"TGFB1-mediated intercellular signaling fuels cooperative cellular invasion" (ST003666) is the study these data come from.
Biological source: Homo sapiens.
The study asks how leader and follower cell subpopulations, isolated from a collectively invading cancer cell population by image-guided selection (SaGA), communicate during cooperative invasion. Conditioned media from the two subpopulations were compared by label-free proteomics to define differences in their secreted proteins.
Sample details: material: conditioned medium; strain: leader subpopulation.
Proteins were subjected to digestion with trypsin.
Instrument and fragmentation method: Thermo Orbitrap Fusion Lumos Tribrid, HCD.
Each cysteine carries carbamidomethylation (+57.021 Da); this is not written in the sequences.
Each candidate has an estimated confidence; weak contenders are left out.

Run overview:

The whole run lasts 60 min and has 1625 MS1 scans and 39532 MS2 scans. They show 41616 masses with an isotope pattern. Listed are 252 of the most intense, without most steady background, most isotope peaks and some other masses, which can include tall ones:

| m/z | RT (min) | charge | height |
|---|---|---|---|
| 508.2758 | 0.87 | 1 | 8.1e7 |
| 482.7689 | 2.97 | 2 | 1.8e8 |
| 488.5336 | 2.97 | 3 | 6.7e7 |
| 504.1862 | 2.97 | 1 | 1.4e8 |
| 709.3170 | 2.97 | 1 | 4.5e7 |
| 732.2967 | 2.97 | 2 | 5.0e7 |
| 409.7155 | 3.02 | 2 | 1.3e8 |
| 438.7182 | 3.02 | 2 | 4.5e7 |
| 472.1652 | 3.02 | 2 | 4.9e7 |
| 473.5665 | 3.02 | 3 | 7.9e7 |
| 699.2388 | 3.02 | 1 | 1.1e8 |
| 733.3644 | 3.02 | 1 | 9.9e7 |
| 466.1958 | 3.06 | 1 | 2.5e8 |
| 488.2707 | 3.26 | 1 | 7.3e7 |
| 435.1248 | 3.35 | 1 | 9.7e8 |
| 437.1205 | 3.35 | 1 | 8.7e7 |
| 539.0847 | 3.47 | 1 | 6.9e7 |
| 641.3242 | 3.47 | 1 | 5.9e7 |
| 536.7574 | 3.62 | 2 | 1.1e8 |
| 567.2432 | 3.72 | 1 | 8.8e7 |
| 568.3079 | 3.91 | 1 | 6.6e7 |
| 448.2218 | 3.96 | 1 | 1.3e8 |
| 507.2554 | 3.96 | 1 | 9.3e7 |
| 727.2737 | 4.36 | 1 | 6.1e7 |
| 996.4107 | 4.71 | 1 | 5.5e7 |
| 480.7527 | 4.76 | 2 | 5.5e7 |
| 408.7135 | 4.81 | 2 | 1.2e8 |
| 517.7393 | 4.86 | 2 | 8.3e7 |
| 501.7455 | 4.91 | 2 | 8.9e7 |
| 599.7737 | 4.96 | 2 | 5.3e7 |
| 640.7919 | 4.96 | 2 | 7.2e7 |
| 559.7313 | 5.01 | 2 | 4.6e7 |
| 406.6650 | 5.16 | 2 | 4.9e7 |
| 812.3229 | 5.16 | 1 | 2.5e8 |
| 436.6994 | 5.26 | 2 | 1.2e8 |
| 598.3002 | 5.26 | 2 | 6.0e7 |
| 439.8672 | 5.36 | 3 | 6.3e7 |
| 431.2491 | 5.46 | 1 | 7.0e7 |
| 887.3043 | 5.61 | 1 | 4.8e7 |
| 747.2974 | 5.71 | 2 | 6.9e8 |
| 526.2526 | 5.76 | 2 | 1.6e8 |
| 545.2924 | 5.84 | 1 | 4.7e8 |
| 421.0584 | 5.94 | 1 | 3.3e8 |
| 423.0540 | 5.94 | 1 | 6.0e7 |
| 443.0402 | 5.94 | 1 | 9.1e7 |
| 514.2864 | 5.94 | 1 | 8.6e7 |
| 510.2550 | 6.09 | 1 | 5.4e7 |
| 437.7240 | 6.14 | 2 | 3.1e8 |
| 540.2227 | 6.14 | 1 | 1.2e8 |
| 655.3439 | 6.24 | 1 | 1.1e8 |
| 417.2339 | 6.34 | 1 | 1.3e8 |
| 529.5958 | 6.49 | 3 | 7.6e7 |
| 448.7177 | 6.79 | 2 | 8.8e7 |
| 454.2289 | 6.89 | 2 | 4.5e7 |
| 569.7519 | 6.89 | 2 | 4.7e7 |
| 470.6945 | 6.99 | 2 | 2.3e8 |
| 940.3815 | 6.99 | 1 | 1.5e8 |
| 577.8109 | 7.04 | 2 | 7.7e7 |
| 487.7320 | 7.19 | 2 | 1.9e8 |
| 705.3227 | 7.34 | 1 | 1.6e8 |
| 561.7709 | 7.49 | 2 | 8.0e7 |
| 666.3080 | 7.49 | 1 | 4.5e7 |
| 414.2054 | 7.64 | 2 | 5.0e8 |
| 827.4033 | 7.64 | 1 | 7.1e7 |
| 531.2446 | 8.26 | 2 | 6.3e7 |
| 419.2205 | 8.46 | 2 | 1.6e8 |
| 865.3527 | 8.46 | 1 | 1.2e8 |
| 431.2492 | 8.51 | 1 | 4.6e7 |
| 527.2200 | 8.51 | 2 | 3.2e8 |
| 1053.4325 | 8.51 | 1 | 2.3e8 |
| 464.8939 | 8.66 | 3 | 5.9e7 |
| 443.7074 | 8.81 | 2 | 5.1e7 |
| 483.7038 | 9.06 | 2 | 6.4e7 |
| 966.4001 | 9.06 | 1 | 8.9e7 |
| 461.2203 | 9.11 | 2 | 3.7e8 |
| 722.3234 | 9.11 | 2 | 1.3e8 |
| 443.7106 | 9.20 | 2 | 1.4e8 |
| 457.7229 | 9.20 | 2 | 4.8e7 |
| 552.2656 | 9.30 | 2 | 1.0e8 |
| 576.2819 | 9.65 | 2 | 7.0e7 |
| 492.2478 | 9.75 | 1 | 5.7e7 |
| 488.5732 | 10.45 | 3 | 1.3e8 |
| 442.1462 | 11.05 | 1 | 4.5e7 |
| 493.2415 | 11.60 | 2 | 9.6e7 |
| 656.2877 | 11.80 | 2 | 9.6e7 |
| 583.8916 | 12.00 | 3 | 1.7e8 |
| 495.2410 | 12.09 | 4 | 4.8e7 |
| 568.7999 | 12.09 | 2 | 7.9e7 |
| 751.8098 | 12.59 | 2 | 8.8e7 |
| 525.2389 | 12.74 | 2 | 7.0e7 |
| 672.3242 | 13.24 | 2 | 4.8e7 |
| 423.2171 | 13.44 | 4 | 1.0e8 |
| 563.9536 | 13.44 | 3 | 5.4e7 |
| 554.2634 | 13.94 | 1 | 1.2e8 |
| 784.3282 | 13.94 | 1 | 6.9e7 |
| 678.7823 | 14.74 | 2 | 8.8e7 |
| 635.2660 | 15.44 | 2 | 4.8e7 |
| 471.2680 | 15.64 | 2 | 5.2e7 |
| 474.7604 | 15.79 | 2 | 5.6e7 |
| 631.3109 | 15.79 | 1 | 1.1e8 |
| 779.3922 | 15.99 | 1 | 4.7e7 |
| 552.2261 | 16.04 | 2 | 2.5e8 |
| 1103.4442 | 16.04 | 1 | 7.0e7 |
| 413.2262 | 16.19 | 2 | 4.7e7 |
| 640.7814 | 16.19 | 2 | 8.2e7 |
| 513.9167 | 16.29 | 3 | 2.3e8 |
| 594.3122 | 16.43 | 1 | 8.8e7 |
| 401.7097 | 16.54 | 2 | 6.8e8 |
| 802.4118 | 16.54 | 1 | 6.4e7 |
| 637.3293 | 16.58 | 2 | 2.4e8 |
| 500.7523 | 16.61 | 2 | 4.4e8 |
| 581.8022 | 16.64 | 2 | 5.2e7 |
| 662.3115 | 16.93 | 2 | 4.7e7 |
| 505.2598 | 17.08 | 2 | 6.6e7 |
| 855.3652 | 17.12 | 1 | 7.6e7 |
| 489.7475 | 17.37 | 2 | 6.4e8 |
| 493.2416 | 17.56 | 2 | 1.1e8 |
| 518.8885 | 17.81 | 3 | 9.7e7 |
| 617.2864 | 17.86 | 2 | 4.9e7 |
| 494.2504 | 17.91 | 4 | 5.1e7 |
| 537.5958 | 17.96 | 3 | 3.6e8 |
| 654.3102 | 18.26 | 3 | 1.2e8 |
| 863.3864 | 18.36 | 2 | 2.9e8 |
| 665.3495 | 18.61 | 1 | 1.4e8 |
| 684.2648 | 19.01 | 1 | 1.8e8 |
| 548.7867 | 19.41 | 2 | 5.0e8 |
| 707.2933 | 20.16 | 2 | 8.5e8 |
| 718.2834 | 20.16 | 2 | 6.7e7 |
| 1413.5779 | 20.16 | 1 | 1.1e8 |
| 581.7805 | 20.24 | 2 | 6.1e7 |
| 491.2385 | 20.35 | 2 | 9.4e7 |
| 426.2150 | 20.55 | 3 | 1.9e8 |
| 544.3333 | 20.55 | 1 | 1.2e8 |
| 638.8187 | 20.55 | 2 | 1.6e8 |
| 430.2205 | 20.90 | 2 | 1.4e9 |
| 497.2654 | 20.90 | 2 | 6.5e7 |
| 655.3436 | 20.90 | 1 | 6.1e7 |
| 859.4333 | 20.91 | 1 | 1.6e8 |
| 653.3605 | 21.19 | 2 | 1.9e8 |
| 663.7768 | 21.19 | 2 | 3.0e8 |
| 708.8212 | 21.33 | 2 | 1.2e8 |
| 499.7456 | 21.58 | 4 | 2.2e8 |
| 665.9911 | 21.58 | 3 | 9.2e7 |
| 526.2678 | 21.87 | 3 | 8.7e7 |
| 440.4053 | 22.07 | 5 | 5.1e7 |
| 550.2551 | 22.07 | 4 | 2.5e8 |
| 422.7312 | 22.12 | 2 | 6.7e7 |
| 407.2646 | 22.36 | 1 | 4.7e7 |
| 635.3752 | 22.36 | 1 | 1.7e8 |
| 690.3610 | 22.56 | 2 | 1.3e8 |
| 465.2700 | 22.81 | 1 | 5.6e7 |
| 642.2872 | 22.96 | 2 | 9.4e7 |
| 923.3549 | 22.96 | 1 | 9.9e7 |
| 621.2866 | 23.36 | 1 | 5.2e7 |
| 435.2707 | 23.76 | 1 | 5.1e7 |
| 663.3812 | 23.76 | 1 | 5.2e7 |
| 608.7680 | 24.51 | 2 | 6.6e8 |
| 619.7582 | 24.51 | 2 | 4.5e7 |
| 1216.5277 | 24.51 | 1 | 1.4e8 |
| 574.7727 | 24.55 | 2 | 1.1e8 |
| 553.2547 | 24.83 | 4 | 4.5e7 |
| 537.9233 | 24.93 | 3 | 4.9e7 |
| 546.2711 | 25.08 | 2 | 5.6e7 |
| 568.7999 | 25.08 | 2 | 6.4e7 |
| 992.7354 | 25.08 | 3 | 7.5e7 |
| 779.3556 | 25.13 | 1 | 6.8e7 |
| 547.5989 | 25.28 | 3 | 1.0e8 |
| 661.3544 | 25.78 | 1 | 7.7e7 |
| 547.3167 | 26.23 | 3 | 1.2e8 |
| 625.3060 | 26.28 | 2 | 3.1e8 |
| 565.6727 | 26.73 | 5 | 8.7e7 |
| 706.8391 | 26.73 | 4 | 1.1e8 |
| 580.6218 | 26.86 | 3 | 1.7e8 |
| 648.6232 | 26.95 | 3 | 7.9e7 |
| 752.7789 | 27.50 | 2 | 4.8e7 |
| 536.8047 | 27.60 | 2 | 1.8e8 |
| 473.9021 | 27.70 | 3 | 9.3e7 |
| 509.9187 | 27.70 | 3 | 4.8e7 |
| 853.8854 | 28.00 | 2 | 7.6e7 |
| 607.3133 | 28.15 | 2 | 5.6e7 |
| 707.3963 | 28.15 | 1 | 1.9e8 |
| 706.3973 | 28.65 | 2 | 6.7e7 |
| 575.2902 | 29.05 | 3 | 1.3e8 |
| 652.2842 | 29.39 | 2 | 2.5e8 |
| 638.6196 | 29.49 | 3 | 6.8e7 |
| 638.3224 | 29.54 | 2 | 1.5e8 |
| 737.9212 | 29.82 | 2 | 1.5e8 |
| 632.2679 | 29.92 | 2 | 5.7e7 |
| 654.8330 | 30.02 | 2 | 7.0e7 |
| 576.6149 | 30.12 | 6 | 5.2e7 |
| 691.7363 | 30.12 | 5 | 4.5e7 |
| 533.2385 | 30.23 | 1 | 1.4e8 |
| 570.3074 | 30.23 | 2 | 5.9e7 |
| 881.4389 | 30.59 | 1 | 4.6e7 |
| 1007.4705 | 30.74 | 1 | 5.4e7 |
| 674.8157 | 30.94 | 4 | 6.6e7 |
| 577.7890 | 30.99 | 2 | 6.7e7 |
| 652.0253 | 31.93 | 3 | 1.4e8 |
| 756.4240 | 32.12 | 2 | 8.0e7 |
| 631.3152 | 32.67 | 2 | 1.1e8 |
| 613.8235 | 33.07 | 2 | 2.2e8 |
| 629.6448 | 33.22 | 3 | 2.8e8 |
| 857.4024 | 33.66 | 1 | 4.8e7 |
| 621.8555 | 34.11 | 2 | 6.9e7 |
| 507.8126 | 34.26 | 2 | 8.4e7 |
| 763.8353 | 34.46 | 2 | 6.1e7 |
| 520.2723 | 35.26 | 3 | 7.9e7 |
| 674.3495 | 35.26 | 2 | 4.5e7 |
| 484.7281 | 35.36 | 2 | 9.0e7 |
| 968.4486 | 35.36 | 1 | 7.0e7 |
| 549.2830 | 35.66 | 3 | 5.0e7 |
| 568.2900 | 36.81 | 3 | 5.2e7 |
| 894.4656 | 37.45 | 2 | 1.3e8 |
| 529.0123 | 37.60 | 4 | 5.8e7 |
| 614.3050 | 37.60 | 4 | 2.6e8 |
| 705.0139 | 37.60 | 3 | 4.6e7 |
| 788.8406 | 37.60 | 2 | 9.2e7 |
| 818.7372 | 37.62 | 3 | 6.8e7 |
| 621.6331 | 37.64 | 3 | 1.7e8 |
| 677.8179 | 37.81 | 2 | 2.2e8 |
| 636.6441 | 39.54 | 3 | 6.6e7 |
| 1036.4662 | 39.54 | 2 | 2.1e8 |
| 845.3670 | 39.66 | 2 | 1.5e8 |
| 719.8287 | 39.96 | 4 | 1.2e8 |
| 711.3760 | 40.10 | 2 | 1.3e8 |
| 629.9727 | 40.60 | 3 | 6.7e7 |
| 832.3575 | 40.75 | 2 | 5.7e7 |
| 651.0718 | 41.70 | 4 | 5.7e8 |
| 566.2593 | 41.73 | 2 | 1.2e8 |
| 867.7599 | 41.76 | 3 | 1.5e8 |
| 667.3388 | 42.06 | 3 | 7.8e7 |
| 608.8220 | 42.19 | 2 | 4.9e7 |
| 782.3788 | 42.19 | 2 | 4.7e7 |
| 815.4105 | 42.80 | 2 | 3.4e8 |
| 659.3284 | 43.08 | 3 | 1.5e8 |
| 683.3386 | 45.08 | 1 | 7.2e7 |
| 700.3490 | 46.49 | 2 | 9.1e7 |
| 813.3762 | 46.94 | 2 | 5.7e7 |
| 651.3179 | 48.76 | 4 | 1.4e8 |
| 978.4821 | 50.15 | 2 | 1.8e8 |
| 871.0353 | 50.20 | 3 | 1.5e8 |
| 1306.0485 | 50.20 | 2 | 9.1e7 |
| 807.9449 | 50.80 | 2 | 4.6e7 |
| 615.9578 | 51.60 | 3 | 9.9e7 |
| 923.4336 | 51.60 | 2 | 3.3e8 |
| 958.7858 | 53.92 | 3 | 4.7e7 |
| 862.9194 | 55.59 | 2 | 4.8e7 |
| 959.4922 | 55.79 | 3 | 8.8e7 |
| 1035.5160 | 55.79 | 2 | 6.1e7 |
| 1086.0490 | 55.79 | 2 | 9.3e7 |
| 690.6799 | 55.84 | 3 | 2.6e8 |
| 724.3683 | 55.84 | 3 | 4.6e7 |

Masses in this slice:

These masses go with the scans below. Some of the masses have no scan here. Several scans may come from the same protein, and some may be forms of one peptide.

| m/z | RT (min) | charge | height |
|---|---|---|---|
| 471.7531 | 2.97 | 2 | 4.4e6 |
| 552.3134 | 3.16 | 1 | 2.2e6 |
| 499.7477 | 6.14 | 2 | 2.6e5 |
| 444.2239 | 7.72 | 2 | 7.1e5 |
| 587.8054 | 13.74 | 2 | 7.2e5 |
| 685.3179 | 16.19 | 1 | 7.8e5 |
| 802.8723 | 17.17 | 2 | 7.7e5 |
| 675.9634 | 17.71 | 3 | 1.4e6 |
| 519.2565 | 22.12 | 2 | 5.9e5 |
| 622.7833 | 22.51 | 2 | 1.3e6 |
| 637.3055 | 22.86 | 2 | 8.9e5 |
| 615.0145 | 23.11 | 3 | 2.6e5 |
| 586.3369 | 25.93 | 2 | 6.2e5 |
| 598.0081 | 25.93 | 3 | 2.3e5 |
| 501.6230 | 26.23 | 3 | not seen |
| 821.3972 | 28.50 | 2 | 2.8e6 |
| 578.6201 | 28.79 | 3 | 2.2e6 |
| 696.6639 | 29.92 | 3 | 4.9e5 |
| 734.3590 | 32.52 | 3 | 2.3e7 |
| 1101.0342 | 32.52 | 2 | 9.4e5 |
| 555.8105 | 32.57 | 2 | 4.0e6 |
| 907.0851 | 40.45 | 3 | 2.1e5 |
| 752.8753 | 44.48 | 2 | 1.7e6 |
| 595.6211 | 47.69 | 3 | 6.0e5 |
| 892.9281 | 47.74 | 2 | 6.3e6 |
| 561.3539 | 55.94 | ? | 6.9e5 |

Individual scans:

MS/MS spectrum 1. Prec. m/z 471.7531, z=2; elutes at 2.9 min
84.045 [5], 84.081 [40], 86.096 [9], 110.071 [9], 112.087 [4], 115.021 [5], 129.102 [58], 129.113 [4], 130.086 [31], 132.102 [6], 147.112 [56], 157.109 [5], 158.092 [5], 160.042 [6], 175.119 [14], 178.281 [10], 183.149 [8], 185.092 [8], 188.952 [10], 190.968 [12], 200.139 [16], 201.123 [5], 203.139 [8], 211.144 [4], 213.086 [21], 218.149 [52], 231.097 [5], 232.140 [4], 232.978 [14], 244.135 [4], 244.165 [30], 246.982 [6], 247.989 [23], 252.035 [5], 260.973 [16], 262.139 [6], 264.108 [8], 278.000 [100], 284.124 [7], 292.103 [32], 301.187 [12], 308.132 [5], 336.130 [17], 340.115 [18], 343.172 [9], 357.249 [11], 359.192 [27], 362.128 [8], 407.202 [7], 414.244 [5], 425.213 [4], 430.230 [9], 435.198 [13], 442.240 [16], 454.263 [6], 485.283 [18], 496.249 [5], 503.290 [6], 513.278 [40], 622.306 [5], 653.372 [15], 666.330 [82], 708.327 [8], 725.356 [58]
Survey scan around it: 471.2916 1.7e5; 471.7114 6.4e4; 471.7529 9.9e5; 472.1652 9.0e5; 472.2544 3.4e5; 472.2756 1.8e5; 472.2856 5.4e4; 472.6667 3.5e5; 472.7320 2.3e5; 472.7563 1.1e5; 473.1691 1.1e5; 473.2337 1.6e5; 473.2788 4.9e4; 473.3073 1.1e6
Fragment annotation:
147.112,y1
218.149,y2
430.230,y4
343.172,b3
442.240,b4
513.278,b5
725.356,b7
129.102,y1-H2O
130.086,y1-NH3
200.139,y2-H2O
201.123,y2-NH3
425.213,b4-NH3
496.249,b5-NH3
708.327,b7-NH3
129.113,a1
414.244,a4
485.283,a5
284.124,internal APD
84.045,immonium E-H2O
84.081,immonium K-NH3
112.087,immonium R-NH3
Plausible peptides: {"RGEVAPDAK": "99%"}
From: Galectin-1 (LGALS1, P09382)

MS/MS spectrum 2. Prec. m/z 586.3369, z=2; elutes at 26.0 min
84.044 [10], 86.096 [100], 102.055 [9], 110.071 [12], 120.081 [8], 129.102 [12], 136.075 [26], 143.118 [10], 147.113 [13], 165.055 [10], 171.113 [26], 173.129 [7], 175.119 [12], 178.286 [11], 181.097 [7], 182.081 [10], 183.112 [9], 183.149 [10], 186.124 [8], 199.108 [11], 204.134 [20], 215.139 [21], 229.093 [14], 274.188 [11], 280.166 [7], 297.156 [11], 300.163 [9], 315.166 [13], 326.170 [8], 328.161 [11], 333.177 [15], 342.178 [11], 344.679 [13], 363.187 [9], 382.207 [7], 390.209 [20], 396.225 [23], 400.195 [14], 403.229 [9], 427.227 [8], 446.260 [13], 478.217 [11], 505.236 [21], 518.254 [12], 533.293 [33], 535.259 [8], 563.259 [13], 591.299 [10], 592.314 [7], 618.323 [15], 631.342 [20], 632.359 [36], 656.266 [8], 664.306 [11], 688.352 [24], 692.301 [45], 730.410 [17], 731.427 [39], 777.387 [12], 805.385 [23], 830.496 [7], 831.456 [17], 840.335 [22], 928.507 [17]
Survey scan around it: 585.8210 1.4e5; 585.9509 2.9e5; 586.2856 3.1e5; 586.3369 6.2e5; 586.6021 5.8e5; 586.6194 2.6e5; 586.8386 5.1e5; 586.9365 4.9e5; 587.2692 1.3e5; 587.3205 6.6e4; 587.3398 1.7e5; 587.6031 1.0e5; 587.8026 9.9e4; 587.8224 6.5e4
Fragment annotation:
147.113,y1
204.134,y2
333.177,y3
446.260,y4
533.293,y5
632.359,y6
731.427,y7
830.496,y8
171.113,b2
342.178,b4
129.102,y1-H2O
186.124,y2-H2O
315.166,y3-H2O
143.118,a2
229.093,internal GGN
328.161,internal GGNV
84.044,immonium E-H2O
86.096,immonium L/I
102.055,immonium E
Plausible peptides: {"LGGNVVVSLEGK": "99%"}
From: Cofilin-2 (CFL2, Q9Y281)

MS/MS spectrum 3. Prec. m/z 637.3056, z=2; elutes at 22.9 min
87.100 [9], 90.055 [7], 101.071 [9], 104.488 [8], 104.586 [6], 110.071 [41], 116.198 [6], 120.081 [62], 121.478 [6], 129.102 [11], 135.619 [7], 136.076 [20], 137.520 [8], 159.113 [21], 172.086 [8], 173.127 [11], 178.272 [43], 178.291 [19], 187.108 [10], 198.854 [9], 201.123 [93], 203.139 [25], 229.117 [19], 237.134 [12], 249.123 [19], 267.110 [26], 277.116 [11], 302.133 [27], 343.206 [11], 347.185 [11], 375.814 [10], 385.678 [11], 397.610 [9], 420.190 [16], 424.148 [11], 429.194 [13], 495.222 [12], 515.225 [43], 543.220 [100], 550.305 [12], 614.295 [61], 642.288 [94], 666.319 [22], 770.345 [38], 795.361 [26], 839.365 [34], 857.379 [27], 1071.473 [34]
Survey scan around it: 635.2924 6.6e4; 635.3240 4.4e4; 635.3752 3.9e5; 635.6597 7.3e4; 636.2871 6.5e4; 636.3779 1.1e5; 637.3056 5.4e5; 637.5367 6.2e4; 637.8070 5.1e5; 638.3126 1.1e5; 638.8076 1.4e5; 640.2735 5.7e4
Fragment annotation:
90.055,y1
203.139,y2
277.116,b2
543.220,b4
642.288,b5
770.345,b6
385.678,b6^2+
857.379,b7
429.194,b7^2+
1071.473,b9
839.365,b7-H2O
420.190,b7-H2O^2+
249.123,a2
515.225,a4
614.295,a5
159.113,internal SV-CO
187.108,internal SV
201.123,internal DI-CO
229.117,internal DI
237.134,internal HV
267.110,internal EH
302.133,internal SVD
495.222,internal EEHV
101.071,immonium Q
110.071,immonium H
120.081,immonium F
Plausible peptides: {"FEEHVQSVDIA": "99%"}
From: Elongation factor 1-delta (EEF1D, P29692)

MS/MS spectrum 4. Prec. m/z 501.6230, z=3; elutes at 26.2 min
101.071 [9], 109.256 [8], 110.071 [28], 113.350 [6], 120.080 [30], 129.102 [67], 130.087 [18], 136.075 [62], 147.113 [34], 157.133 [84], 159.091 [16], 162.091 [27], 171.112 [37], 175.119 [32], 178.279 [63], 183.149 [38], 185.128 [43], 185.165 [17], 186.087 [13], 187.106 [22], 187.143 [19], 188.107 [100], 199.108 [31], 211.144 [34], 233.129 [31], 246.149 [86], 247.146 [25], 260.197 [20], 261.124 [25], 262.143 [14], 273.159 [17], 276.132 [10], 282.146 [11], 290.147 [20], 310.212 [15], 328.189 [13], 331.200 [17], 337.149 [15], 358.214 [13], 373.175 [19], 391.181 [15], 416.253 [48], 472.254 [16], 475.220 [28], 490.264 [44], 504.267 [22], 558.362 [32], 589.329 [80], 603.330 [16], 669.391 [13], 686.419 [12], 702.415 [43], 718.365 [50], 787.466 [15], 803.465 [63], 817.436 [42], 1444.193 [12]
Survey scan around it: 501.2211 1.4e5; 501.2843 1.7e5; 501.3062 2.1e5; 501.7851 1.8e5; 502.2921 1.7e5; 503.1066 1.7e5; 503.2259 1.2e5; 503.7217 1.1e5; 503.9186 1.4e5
Fragment annotation:
147.113,y1
260.197,y2
187.143,y3^2+
558.362,y5
686.419,y6
787.466,y7
817.436,b7
129.102,y1-H2O
130.087,y1-NH3
669.391,y6-NH3
101.071,immonium Q
136.075,immonium Y
Plausible peptides: {"KIPYVDTQGQLIK": "95%"}
From: UDP-N-acetylhexosamine pyrophosphorylase (UAP1, Q16222)

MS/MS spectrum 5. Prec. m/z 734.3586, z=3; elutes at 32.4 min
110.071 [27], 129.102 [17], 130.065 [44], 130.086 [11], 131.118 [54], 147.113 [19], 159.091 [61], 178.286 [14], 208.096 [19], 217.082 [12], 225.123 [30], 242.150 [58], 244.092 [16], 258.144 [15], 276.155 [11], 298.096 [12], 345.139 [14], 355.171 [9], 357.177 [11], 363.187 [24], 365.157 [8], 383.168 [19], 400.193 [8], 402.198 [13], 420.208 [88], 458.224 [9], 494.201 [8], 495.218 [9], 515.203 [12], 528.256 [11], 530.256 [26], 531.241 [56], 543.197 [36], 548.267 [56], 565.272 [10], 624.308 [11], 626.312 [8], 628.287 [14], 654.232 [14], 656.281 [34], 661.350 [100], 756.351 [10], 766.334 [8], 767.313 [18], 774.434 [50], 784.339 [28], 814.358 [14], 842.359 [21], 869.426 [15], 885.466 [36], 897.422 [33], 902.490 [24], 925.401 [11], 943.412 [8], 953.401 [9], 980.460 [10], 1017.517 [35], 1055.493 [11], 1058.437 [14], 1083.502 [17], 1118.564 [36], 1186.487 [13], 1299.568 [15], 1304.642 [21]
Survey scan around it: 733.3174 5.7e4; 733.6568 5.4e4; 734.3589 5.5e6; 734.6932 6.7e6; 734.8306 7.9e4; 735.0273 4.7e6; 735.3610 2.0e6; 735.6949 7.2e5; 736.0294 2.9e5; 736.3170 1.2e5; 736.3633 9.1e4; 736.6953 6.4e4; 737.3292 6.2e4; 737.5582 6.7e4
Fragment annotation:
147.113,y1
276.155,y2
363.187,y3
420.208,y4
548.267,y5
661.350,y6
774.434,y7
902.490,y8
1017.517,y9
1118.564,y10
1304.642,y11
980.460,y17^2+
242.150,b2
624.308,b6
784.339,b7
897.422,b8
1083.502,b9
1299.568,b11
129.102,y1-H2O
130.086,y1-NH3
258.144,y2-H2O
402.198,y4-H2O
530.256,y5-H2O
531.241,y5-NH3
885.466,y8-NH3
225.123,b2-NH3
766.334,b7-H2O
767.313,b7-NH3
869.426,a8
217.082,internal TD
244.092,internal DQ
298.096,internal HC
345.139,internal TDQ
357.177,internal DQL
383.168,internal SGTH
458.224,internal TDQL
110.071,immonium H
159.091,immonium W
Plausible peptides: {"LQSGTHCLWTDQLLQGSEK": "99%"}
From: Metalloproteinase inhibitor 1 (TIMP1, P01033)

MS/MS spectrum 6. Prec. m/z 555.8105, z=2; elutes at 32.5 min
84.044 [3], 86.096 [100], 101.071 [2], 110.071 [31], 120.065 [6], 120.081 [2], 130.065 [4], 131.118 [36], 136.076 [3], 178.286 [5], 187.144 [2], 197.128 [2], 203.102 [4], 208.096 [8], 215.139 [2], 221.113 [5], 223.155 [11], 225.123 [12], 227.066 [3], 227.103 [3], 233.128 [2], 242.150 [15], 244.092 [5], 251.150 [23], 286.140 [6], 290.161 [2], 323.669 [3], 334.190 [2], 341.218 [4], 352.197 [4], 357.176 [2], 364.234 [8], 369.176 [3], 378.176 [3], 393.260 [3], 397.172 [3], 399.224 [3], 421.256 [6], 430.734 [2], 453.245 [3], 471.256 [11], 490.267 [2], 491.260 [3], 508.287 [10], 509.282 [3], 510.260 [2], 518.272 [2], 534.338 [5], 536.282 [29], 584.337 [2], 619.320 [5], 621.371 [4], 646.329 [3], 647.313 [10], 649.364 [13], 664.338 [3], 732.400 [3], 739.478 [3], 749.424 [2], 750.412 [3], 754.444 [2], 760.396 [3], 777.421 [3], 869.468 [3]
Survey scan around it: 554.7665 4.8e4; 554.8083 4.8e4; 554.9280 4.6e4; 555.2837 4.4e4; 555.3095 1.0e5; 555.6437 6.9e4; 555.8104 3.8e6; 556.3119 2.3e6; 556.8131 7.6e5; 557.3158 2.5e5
Fragment annotation:
120.065,y1
221.113,y2
471.256,y4
584.337,y5
754.444,y7
869.468,y8
242.150,b2
357.176,b3
777.421,b7
203.102,y2-H2O
453.245,y4-H2O
490.267,y9-H2O^2+
225.123,b2-NH3
397.172,b4-NH3
510.260,b5-NH3
760.396,b7-NH3
749.424,a7
187.144,internal IT-CO
197.128,internal IT-H2O
215.139,internal IT
223.155,internal LH-CO
244.092,internal QD
251.150,internal LH
286.140,internal DGL
352.197,internal HIT
364.234,internal LLH
399.224,internal DGLL
421.256,internal GLLH
84.044,immonium Q-NH3
86.096,immonium L/I
101.071,immonium Q
110.071,immonium H
Plausible peptides: {"LQDGLLHITT": "99%"}
From: Metalloproteinase inhibitor 1 (TIMP1, P01033)

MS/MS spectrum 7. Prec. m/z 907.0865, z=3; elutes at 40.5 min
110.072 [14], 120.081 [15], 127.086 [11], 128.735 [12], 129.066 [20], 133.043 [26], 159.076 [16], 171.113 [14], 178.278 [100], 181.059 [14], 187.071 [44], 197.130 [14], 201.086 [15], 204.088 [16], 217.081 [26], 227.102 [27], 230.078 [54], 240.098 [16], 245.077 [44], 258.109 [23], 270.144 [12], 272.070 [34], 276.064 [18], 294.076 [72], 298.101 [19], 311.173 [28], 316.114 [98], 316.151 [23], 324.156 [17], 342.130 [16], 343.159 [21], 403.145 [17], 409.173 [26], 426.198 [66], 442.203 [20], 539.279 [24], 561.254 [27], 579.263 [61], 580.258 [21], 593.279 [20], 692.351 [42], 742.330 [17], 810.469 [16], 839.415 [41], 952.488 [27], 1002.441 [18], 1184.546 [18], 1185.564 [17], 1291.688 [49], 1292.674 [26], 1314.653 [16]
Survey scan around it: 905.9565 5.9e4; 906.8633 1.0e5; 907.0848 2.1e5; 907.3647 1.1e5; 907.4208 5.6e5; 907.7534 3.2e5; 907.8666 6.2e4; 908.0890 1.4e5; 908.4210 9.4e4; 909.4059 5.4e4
Fragment annotation:
442.203,y5
579.263,y6
692.351,y7
839.415,y8
952.488,y9
1291.688,y12
171.113,b2
561.254,y6-H2O
298.101,internal GEE-H2O
316.114,internal GEE
324.156,internal PPE
403.145,internal SAED
110.072,immonium H
120.081,immonium F
Plausible peptides: {"IGEEQSAEDAEDGPPELLFIHGGHTA": "90%"}
From: Histone-binding protein RBBP7 (RBBP7, Q16576)

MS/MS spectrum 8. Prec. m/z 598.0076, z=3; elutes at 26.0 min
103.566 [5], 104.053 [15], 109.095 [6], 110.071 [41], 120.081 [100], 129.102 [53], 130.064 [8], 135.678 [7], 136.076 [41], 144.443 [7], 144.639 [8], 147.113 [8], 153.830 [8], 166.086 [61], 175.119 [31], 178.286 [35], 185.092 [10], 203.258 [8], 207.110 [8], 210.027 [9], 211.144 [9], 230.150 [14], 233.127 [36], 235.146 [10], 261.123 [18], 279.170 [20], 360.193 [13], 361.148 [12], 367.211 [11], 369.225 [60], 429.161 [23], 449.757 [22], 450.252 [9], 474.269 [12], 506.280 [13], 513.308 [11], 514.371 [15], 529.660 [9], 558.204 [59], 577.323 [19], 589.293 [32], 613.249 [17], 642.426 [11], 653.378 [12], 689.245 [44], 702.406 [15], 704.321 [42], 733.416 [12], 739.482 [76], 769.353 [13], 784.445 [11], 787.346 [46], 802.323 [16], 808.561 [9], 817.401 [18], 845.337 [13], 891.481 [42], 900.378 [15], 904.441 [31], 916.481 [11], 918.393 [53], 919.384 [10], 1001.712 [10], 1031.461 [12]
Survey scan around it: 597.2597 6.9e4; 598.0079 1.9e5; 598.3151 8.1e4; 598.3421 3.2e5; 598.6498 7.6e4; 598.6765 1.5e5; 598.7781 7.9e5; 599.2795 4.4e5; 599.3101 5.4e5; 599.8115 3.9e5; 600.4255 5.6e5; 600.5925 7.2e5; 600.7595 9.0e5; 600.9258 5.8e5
Fragment annotation:
175.119,y1
514.371,y4
642.426,y5
739.482,y6
702.406,y12^2+
916.481,b8
110.071,immonium H
136.076,immonium Y
Plausible peptides: {"KPYVEEGLHPQIIIR": "90%"}
From: T-complex protein 1 subunit eta (CCT7, Q99832)

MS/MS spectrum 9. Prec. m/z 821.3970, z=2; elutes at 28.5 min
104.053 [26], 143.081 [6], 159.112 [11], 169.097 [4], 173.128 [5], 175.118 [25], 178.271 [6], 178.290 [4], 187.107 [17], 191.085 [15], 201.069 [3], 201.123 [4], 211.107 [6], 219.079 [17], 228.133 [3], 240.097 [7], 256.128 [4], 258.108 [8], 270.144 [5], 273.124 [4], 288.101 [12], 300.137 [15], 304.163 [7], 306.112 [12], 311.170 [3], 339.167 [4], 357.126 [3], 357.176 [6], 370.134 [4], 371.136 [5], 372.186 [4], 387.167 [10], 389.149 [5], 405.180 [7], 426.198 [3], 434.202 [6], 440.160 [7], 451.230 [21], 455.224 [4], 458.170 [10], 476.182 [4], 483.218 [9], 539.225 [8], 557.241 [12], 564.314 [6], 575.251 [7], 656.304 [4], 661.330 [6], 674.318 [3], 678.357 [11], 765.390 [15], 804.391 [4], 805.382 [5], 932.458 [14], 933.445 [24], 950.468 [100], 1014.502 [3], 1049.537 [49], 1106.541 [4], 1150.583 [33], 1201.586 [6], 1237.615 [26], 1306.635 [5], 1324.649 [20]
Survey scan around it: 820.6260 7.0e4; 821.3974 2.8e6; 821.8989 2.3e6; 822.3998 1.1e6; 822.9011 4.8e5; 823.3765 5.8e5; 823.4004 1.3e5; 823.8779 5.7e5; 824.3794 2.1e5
Fragment annotation:
175.118,y1
304.163,y2
451.230,y3
564.314,y4
678.357,y5
765.390,y6
950.468,y8
1049.537,y9
1150.583,y10
1237.615,y11
1324.649,y12
187.107,b2
405.180,b4
434.202,y3-NH3
661.330,y5-NH3
805.382,y7-NH3
932.458,y8-H2O
933.445,y8-NH3
1306.635,y12-H2O
169.097,b2-H2O
300.137,b3-H2O
387.167,b4-H2O
575.251,b6-H2O
674.318,b7-H2O
159.112,a2
173.128,internal TV-CO
191.085,internal SM-CO
201.069,internal SM-H2O
201.123,internal TV
219.079,internal SM
228.133,internal VQ
288.101,internal SMS-H2O
306.112,internal SMS
372.186,internal VQGS
104.053,immonium M
Plausible peptides: {"VSMSSTVQGSNIFER": "99%"}
From: Syndecan-4 (SDC4, P31431)

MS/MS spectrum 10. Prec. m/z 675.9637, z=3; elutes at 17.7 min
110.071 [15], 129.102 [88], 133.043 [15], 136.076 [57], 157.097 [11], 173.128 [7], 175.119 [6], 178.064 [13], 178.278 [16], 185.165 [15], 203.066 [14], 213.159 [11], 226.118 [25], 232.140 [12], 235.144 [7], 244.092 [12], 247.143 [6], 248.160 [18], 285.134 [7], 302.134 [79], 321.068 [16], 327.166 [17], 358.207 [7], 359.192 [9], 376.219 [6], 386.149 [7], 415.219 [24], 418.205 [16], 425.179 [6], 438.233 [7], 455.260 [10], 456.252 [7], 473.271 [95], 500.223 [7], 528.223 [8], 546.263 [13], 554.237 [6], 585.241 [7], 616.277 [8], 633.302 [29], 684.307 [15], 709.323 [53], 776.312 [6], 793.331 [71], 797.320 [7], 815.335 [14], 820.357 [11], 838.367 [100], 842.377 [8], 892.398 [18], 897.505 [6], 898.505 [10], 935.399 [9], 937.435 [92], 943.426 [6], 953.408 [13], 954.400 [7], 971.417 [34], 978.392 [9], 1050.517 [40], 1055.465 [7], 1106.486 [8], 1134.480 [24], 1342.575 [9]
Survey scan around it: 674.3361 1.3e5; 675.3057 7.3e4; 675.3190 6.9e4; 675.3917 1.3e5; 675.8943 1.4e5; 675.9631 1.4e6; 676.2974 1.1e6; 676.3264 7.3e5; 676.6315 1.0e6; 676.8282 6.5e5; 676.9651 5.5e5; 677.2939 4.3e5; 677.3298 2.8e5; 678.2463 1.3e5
Fragment annotation:
248.160,y2
376.219,y3
473.271,y4
633.302,y5
793.331,y6
892.398,y7
1055.465,y8
1342.575,y11
935.399,y15^2+
157.097,b2
684.307,b6
842.377,b8
971.417,b9
1134.480,b10
358.207,y3-H2O
359.192,y3-NH3
455.260,y4-H2O
616.277,y5-NH3
776.312,y6-NH3
953.408,b9-H2O
954.400,b9-NH3
129.102,a2
943.426,a9
1106.486,a10
226.118,internal PQ
244.092,internal DQ
285.134,internal FH
321.068,internal CC
327.166,internal PQT
386.149,internal CPQ
425.179,internal HGTE
528.223,internal DQFH
110.071,immonium H
133.043,immonium C(cam)
136.076,immonium Y
Plausible peptides: {"GVDQFHGTEYVCCPQTK": "99%"}
From: Amyloid beta precursor like protein 2 (APLP2, Q06481)

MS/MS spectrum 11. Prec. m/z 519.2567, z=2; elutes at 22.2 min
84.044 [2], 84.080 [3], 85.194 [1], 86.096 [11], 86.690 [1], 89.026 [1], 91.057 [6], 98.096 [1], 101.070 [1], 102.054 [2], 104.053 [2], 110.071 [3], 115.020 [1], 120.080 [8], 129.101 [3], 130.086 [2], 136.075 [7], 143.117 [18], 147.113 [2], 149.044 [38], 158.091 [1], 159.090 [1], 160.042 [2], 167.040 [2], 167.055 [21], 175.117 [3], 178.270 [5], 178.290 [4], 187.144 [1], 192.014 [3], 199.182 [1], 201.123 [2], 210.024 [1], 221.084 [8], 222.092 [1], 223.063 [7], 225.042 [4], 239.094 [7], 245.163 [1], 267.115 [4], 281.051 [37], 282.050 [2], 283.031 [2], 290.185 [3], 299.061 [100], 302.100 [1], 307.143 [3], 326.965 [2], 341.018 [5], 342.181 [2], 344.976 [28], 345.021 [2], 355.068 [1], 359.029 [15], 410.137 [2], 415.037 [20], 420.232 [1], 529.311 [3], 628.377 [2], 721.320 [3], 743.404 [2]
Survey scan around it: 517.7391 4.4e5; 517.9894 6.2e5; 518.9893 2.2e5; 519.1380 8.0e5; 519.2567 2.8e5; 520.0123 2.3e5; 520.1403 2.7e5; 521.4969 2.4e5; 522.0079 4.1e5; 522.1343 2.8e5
Fragment annotation:
175.117,y1
529.311,y5
628.377,y6
743.404,y7
410.137,b3
158.091,y1-NH3
342.181,y3-NH3
267.115,a2
86.096,immonium L/I
104.053,immonium M
136.075,immonium Y
Plausible peptides: {"MYDVGLPSR": "50%"}
From: UDP-N-acetylhexosamine pyrophosphorylase (UAP1, Q16222), if the peptide is right

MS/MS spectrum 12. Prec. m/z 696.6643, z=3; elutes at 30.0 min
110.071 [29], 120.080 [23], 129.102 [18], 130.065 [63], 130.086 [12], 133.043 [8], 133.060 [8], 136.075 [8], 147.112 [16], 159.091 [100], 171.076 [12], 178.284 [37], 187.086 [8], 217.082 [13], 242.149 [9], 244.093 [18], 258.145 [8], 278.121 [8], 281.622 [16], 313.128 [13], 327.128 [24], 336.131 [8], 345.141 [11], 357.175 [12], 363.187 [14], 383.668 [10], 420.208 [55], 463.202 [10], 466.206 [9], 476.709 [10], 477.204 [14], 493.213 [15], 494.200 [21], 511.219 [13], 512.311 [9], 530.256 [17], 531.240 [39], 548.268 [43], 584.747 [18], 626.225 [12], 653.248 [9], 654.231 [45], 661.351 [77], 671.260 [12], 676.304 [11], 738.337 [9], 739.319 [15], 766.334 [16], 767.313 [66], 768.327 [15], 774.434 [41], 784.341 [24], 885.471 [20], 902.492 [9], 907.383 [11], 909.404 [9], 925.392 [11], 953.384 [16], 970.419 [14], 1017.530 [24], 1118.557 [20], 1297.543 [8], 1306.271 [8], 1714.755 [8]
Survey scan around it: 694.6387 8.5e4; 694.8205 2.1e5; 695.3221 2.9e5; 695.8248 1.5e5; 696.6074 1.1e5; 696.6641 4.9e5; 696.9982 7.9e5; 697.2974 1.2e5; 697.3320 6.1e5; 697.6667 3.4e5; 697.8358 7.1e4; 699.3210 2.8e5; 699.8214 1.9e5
Relative to scan 5, this peptide measures about 113.08 Da lighter. The peaks in common include scan 5's y1, y3, y4, y5, y6, y7, y8 and y10. Moved by the same mass: scan 5's b7 to 671.260 (b6 here), b8 to 784.341 (b7 here), b9 to 970.419 (b8 here).
Fragment annotation:
147.112,y1
363.187,y3
420.208,y4
548.268,y5
661.351,y6
774.434,y7
902.492,y8
1118.557,y10
671.260,b6
336.131,b6^2+
784.341,b7
970.419,b8
129.102,y1-H2O
130.086,y1-NH3
258.145,y2-H2O
530.256,y5-H2O
531.240,y5-NH3
885.471,y8-NH3
493.213,b5-H2O
494.200,b5-NH3
653.248,b6-H2O
654.231,b6-NH3
327.128,b6-H2O^2+
766.334,b7-H2O
767.313,b7-NH3
383.668,b7-H2O^2+
953.384,b8-NH3
476.709,b8-H2O^2+
477.204,b8-NH3^2+
584.747,b10-H2O^2+
217.082,internal TD
242.149,internal QL
244.093,internal DQ
345.141,internal TDQ
357.175,internal DQL
110.071,immonium H
133.043,immonium C(cam)
159.091,immonium W
Plausible peptides: {"QSGTHCLWTDQLLQGSEK": "99%"}
From: Metalloproteinase inhibitor 1 (TIMP1, P01033)

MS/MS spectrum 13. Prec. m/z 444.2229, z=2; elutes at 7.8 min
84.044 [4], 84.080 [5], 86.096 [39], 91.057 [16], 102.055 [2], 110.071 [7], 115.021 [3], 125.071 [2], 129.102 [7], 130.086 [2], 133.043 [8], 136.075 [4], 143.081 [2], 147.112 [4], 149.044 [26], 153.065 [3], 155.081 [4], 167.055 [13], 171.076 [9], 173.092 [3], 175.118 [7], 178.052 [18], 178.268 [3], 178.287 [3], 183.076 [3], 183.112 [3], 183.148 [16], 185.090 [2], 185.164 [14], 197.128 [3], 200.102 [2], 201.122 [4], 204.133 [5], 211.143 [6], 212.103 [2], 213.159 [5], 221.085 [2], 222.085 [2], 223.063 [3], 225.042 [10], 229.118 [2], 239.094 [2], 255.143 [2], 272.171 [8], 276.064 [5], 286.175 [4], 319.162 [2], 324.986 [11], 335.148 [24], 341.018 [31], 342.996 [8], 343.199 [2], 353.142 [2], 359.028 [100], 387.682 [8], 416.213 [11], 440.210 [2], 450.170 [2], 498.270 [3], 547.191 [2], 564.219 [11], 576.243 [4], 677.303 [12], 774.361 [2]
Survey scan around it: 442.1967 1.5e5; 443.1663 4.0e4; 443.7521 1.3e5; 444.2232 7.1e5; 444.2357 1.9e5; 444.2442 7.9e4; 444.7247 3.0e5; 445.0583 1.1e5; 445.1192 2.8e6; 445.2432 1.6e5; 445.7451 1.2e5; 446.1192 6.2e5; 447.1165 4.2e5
Fragment annotation:
175.118,y1
335.148,y2
450.170,y3
564.219,y4
677.303,y5
774.361,y6
387.682,y6^2+
211.143,b2
547.191,y4-NH3
183.148,a2
440.210,internal PLND
86.096,immonium L/I
133.043,immonium C(cam)
Plausible peptides: {"LPLNDCR": "99%"}
From: Cofilin-2 (CFL2, Q9Y281)

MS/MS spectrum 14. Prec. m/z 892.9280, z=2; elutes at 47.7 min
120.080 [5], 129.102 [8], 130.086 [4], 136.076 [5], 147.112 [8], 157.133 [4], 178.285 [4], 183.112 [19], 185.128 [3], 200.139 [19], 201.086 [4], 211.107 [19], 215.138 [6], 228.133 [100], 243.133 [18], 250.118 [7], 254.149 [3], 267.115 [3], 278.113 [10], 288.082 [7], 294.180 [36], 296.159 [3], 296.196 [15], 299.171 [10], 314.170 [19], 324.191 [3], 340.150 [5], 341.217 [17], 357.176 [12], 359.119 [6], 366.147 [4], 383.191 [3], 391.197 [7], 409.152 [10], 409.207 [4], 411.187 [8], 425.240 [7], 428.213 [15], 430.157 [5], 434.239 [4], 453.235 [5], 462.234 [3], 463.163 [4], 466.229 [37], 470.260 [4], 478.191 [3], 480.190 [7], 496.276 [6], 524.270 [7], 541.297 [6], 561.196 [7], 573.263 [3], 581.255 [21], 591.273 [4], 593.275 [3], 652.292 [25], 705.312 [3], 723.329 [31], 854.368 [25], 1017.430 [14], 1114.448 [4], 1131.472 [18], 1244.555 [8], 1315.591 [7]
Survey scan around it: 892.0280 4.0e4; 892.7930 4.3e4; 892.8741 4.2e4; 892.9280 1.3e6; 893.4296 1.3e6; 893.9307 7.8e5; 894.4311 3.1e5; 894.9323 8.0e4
Fragment annotation:
147.112,y1
294.180,y2
409.207,y3
466.229,y4
581.255,y5
652.292,y6
723.329,y7
854.368,y8
1017.430,y9
1131.472,y10
1244.555,y11
1315.591,y12
228.133,b2
341.217,b3
470.260,b4
541.297,b5
129.102,y1-H2O
130.086,y1-NH3
391.197,y3-H2O
705.312,y7-H2O
1114.448,y10-NH3
211.107,b2-NH3
324.191,b3-NH3
453.235,b4-NH3
524.270,b5-NH3
200.139,a2
157.133,internal AI-CO
185.128,internal AI
201.086,internal EA
215.138,internal LE-CO
243.133,internal LE
250.118,internal NY-CO
278.113,internal NY
288.082,internal DGD
296.159,internal LEA-H2O
299.171,internal AIN
314.170,internal LEA
357.176,internal NLE
359.119,internal ADGD
366.147,internal YMA
409.152,internal NYM
428.213,internal NLEA
462.234,internal AINY
480.190,internal NYMA
120.080,immonium F
136.076,immonium Y
Plausible peptides: {"LNLEAINYMAADGDFK": "99%"}
From: Galectin-1 (LGALS1, P09382)

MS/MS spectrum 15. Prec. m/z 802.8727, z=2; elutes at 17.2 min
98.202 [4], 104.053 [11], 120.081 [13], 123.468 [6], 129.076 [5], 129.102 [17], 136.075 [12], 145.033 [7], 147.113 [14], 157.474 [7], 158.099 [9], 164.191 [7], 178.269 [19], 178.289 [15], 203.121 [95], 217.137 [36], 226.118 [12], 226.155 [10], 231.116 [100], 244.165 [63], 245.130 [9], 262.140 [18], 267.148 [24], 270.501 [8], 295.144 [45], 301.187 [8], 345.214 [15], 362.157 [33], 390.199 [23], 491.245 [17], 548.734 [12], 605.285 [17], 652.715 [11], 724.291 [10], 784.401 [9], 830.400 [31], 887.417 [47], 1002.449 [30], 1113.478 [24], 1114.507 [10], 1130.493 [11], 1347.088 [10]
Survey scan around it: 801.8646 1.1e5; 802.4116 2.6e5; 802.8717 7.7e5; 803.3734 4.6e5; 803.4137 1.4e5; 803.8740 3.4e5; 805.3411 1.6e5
Fragment annotation:
147.113,y1
262.140,y2
390.199,y4
491.245,y5
605.285,y6
830.400,y8
887.417,y9
1002.449,y10
231.116,b2
362.157,b3
1114.507,b10
129.102,y1-H2O
1113.478,y11-NH3
203.121,a2
217.137,internal MI-CO
226.118,internal PQ
245.130,internal MI
104.053,immonium M
Plausible peptides: {"MVMIQDGPQNTGADK": "99%"}
From: Far upstream element-binding protein 1 (FUBP1, Q96AE4)

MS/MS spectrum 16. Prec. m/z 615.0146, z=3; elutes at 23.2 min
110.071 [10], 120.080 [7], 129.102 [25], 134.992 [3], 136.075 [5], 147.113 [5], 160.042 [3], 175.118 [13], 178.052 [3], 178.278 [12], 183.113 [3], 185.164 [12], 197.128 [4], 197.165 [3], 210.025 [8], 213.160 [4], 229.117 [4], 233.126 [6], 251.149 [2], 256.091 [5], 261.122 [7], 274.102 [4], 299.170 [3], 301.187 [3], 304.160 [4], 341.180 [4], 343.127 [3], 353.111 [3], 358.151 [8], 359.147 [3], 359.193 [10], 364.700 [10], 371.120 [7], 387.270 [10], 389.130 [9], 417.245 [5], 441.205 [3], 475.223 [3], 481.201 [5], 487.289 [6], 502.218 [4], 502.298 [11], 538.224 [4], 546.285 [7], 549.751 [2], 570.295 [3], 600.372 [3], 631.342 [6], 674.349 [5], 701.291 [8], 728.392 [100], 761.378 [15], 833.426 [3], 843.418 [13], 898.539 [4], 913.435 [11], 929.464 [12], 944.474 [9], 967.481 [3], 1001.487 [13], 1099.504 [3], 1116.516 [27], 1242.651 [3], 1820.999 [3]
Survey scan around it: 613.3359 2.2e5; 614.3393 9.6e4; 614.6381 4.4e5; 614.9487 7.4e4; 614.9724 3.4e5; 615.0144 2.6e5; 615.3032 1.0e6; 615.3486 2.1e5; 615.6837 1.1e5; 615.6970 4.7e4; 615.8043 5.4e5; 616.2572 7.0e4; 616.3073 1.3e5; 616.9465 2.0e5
Against scan 4, the neutral mass is about 340.17 Da heavier. Recurring here: scan 4's y1. Moved by the same mass: scan 4's y2 to 600.372 (y5 here), y5 to 898.539 (y8 here).
Fragment annotation:
147.113,y1
359.193,y3
487.289,y4
600.372,y5
898.539,y8
1242.651,y11
502.298,b4
301.187,b5^2+
129.102,y1-H2O
341.180,y3-H2O
136.075,immonium Y
Plausible peptides: {"KIPYVDTQGQLIKPDK": "90%"}
From: UDP-N-acetylhexosamine pyrophosphorylase (UAP1, Q16222)

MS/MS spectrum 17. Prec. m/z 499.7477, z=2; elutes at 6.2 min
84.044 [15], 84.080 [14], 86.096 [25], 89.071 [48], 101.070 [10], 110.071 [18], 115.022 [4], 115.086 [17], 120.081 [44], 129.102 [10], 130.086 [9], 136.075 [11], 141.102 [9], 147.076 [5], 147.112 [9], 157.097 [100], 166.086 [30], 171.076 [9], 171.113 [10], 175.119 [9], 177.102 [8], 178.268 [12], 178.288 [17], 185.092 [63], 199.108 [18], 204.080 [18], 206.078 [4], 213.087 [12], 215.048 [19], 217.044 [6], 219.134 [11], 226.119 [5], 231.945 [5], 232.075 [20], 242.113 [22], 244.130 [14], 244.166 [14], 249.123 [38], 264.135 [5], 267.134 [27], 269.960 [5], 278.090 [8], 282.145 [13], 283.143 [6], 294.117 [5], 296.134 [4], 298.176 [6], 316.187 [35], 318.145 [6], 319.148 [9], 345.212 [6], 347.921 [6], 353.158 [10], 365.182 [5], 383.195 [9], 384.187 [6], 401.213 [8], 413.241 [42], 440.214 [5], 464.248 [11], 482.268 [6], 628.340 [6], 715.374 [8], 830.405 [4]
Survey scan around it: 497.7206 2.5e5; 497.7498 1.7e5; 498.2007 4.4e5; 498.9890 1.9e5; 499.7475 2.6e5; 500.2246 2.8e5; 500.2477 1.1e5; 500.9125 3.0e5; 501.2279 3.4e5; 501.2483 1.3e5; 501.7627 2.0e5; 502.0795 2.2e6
Fragment annotation:
175.119,y1
401.213,y3
628.340,y6
715.374,y7
830.405,y8
384.187,y3-NH3
141.102,a2
84.044,immonium E-H2O
86.096,immonium L/I
Plausible peptides: {"APDSGGLPER": "80%"}
From: Far upstream element-binding protein 1 (FUBP1, Q96AE4), if the peptide is right

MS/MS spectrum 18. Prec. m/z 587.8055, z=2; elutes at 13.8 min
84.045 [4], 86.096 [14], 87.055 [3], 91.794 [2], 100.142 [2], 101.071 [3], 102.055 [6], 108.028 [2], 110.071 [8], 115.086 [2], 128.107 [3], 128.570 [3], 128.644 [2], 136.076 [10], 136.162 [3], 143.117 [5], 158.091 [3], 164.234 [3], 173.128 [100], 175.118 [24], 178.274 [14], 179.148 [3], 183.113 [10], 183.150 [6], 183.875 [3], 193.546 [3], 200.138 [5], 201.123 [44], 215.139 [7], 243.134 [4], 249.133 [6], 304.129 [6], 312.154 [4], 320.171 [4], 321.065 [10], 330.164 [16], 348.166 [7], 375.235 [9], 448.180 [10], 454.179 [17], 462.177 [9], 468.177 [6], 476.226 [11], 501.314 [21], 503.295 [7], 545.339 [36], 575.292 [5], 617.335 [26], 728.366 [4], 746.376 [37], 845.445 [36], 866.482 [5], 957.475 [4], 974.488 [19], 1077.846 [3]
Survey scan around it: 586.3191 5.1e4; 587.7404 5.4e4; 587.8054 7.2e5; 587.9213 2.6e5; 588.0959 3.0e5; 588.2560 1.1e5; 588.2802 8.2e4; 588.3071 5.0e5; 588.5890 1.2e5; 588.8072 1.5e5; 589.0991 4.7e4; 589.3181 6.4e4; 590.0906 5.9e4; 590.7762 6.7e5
Fragment annotation:
175.118,y1
375.235,y3
503.295,y4
617.335,y5
746.376,y6
845.445,y7
974.488,y8
201.123,b2
330.164,b3
158.091,y1-NH3
728.366,y6-H2O
183.113,b2-H2O
312.154,b3-H2O
173.128,a2
215.139,internal LE-CO
243.134,internal LE
84.045,immonium E-H2O
86.096,immonium L/I
87.055,immonium N
101.071,immonium Q
102.055,immonium E
Plausible peptides: {"SLEVENQSLR": "99%"}
From: Elongation factor 1-delta (EEF1D, P29692)

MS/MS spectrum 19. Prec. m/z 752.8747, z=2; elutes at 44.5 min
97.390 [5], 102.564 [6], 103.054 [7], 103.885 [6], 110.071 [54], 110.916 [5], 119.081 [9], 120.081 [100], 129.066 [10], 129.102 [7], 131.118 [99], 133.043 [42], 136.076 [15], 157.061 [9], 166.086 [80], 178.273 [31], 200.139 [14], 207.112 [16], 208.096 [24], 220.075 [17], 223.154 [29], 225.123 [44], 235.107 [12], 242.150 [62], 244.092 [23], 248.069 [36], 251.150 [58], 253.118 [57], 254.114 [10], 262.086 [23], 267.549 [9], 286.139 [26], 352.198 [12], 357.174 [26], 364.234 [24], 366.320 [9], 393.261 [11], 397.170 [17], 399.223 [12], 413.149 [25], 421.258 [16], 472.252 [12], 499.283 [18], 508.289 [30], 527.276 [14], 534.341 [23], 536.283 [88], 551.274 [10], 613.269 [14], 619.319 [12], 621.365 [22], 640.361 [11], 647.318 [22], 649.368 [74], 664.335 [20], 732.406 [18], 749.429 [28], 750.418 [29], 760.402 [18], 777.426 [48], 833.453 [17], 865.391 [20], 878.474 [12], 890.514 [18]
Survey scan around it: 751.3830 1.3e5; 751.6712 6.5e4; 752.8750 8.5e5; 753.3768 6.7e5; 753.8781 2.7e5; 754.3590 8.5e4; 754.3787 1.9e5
Against scan 6, the neutral mass is about 394.13 Da heavier. Shared peaks include that scan's b2, b3 and b7. Shifted by that mass: scan 6's y4 to 865.391 (y7 here).
Fragment annotation:
166.086,y1
253.118,y2
413.149,y3
865.391,y7
242.150,b2
357.174,b3
527.276,b5
640.361,b6
777.426,b7
890.514,b8
235.107,y2-H2O
225.123,b2-NH3
397.170,b4-NH3
760.402,b7-NH3
749.429,a7
286.139,internal DGL
352.198,internal HIT
364.234,internal LLH
399.223,internal DGLL
421.258,internal GLLH
110.071,immonium H
120.081,immonium F
133.043,immonium C(cam)
Plausible peptides: {"LQDGLLHITTCSF": "99%"}
From: Metalloproteinase inhibitor 1 (TIMP1, P01033)

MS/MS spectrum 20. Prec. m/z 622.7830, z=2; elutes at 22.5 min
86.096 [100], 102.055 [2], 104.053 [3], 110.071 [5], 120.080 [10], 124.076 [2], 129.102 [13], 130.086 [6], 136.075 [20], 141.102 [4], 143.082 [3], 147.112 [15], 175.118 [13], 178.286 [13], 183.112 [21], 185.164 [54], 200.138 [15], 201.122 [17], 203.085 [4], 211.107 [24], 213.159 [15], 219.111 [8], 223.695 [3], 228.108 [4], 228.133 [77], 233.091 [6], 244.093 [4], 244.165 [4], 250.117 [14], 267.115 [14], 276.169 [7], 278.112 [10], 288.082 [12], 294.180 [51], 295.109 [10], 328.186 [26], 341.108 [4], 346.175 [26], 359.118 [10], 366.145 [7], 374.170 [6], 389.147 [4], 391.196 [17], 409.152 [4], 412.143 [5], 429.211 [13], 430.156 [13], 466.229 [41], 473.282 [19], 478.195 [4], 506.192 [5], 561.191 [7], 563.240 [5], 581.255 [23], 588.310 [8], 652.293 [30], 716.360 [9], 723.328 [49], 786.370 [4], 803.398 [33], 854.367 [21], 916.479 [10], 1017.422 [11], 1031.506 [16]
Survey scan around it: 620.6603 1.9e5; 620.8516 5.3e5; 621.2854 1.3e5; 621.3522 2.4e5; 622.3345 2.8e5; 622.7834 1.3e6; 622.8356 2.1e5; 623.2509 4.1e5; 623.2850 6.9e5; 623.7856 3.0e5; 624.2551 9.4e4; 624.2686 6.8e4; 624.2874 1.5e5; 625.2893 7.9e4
Compared with scan 14, the neutral mass is about 540.29 Da lighter. Shared peaks include that scan's y1, y2, y4, y5, y6, y7, y8 and y9.
Fragment annotation:
147.112,y1
294.180,y2
466.229,y4
581.255,y5
652.293,y6
723.328,y7
854.367,y8
1017.422,y9
228.133,b2
391.196,b3
129.102,y1-H2O
130.086,y1-NH3
276.169,y2-H2O
563.240,y5-H2O
211.107,b2-NH3
374.170,b3-NH3
200.138,a2
143.082,internal AA
203.085,internal MA
244.093,internal ADG
250.117,internal NY-CO
267.115,internal YM-CO
278.112,internal NY
288.082,internal DGD
295.109,internal YM
359.118,internal ADGD
366.145,internal YMA
389.147,internal MAAD
409.152,internal NYM
86.096,immonium L/I
104.053,immonium M
120.080,immonium F
136.075,immonium Y
Plausible peptides: {"INYMAADGDFK": "99%"}
From: Galectin-1 (LGALS1, P09382)

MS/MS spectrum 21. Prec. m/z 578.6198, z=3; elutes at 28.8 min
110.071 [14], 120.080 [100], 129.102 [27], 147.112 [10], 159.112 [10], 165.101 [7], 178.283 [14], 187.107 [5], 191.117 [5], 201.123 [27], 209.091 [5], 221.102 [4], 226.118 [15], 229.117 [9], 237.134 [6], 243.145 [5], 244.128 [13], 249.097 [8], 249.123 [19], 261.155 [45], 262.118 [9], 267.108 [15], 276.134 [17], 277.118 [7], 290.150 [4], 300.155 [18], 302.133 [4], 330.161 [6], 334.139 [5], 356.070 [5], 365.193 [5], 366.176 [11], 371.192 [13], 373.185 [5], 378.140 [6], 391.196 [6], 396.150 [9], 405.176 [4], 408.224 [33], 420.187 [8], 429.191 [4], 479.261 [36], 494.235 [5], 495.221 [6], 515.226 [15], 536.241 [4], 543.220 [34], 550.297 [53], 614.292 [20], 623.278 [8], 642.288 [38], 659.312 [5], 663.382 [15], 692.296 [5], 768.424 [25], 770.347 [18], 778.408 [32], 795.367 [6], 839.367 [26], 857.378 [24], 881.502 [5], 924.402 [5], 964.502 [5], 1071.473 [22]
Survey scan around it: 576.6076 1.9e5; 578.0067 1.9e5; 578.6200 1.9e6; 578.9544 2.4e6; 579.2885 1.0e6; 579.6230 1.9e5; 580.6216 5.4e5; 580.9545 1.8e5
Relative to scan 3, the neutral mass is about 460.24 Da heavier. Recurring here: scan 3's b2, b4, b5, b6, b7, b7^2+ and b9. Moved by the same mass: scan 3's y1 to 550.297 (y5 here), y2 to 663.382 (y6 here).
Fragment annotation:
147.112,y1
261.155,y2
408.224,y3
479.261,y4
550.297,y5
663.382,y6
778.408,y7
964.502,y9
277.118,b2
543.220,b4
642.288,b5
770.347,b6
857.378,b7
429.191,b7^2+
1071.473,b9
536.241,b9^2+
129.102,y1-H2O
243.145,y2-H2O
244.128,y2-NH3
391.196,y3-NH3
839.367,b7-H2O
420.187,b7-H2O^2+
249.123,a2
515.226,a4
614.292,a5
159.112,internal SV-CO
187.107,internal SV
201.123,internal DI-CO
229.117,internal DI
237.134,internal HV
249.097,internal EH-H2O
262.118,internal FN
267.108,internal EH
290.150,internal AAF
300.155,internal DIA
302.133,internal SVD
365.193,internal HVQ
366.176,internal EHV
371.192,internal DIAA
378.140,internal EEH-H2O
396.150,internal EEH
494.235,internal EHVQ
495.221,internal EEHV
110.071,immonium H
120.080,immonium F
Plausible peptides: {"FEEHVQSVDIAAFNK": "99%"}
From: Elongation factor 1-delta (EEF1D, P29692)

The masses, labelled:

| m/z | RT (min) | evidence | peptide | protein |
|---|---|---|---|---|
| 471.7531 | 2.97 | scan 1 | RGEVAPDAK | LGALS1 |
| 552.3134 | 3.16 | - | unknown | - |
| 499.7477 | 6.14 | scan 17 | APDSGGLPER (uncertain) | FUBP1, if the peptide is right |
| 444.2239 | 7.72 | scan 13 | LPLNDCR | CFL2 |
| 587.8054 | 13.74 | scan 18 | SLEVENQSLR | EEF1D |
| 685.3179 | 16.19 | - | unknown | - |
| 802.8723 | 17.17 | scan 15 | MVMIQDGPQNTGADK | FUBP1 |
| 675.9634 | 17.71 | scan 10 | GVDQFHGTEYVCCPQTK | APLP2 |
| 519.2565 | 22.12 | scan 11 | MYDVGLPSR (only a guess) | UAP1, if the peptide is right |
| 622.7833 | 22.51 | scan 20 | INYMAADGDFK | LGALS1 |
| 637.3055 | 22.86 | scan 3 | FEEHVQSVDIA | EEF1D |
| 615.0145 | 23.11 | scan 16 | KIPYVDTQGQLIKPDK | UAP1 |
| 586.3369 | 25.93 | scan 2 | LGGNVVVSLEGK | CFL2 |
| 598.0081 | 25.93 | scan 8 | KPYVEEGLHPQIIIR | CCT7 |
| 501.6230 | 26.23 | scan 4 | KIPYVDTQGQLIK | UAP1 |
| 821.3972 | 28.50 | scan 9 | VSMSSTVQGSNIFER | SDC4 |
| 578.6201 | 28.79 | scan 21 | FEEHVQSVDIAAFNK | EEF1D |
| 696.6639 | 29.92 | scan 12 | QSGTHCLWTDQLLQGSEK | TIMP1 |
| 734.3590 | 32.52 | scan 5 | LQSGTHCLWTDQLLQGSEK | TIMP1 |
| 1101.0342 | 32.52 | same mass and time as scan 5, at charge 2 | LQSGTHCLWTDQLLQGSEK | TIMP1 |
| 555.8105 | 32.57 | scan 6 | LQDGLLHITT | TIMP1 |
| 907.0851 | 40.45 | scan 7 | IGEEQSAEDAEDGPPELLFIHGGHTA | RBBP7 |
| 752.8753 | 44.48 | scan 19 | LQDGLLHITTCSF | TIMP1 |
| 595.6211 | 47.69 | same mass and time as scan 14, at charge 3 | LNLEAINYMAADGDFK | LGALS1 |
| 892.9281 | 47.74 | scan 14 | LNLEAINYMAADGDFK | LGALS1 |
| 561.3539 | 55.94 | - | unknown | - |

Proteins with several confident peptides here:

- Scans 1, 14 and 20: 3 peptides of Galectin-1 (LGALS1, P09382). These scans cover residues 21-29 and 113-128 of its 135 residues.
- Scans 2 and 13: 2 peptides of Cofilin-2 (CFL2, Q9Y281). These scans cover residues 75-81 and 153-164 of its 166 residues.
- Scans 3, 18 and 21: 3 peptides of Elongation factor 1-delta (EEF1D, P29692). These scans cover residues 86-95 and 266-280 of its 281 residues.
- Scans 4 and 16: 2 peptides of UDP-N-acetylhexosamine pyrophosphorylase (UAP1, Q16222). These scans cover residues 357-372 of its 522 residues. Scan 11 may belong here too.
- Scans 5, 6, 12 and 19: 4 peptides of Metalloproteinase inhibitor 1 (TIMP1, P01033). These scans cover residues 112-124 and 162-180 of its 207 residues.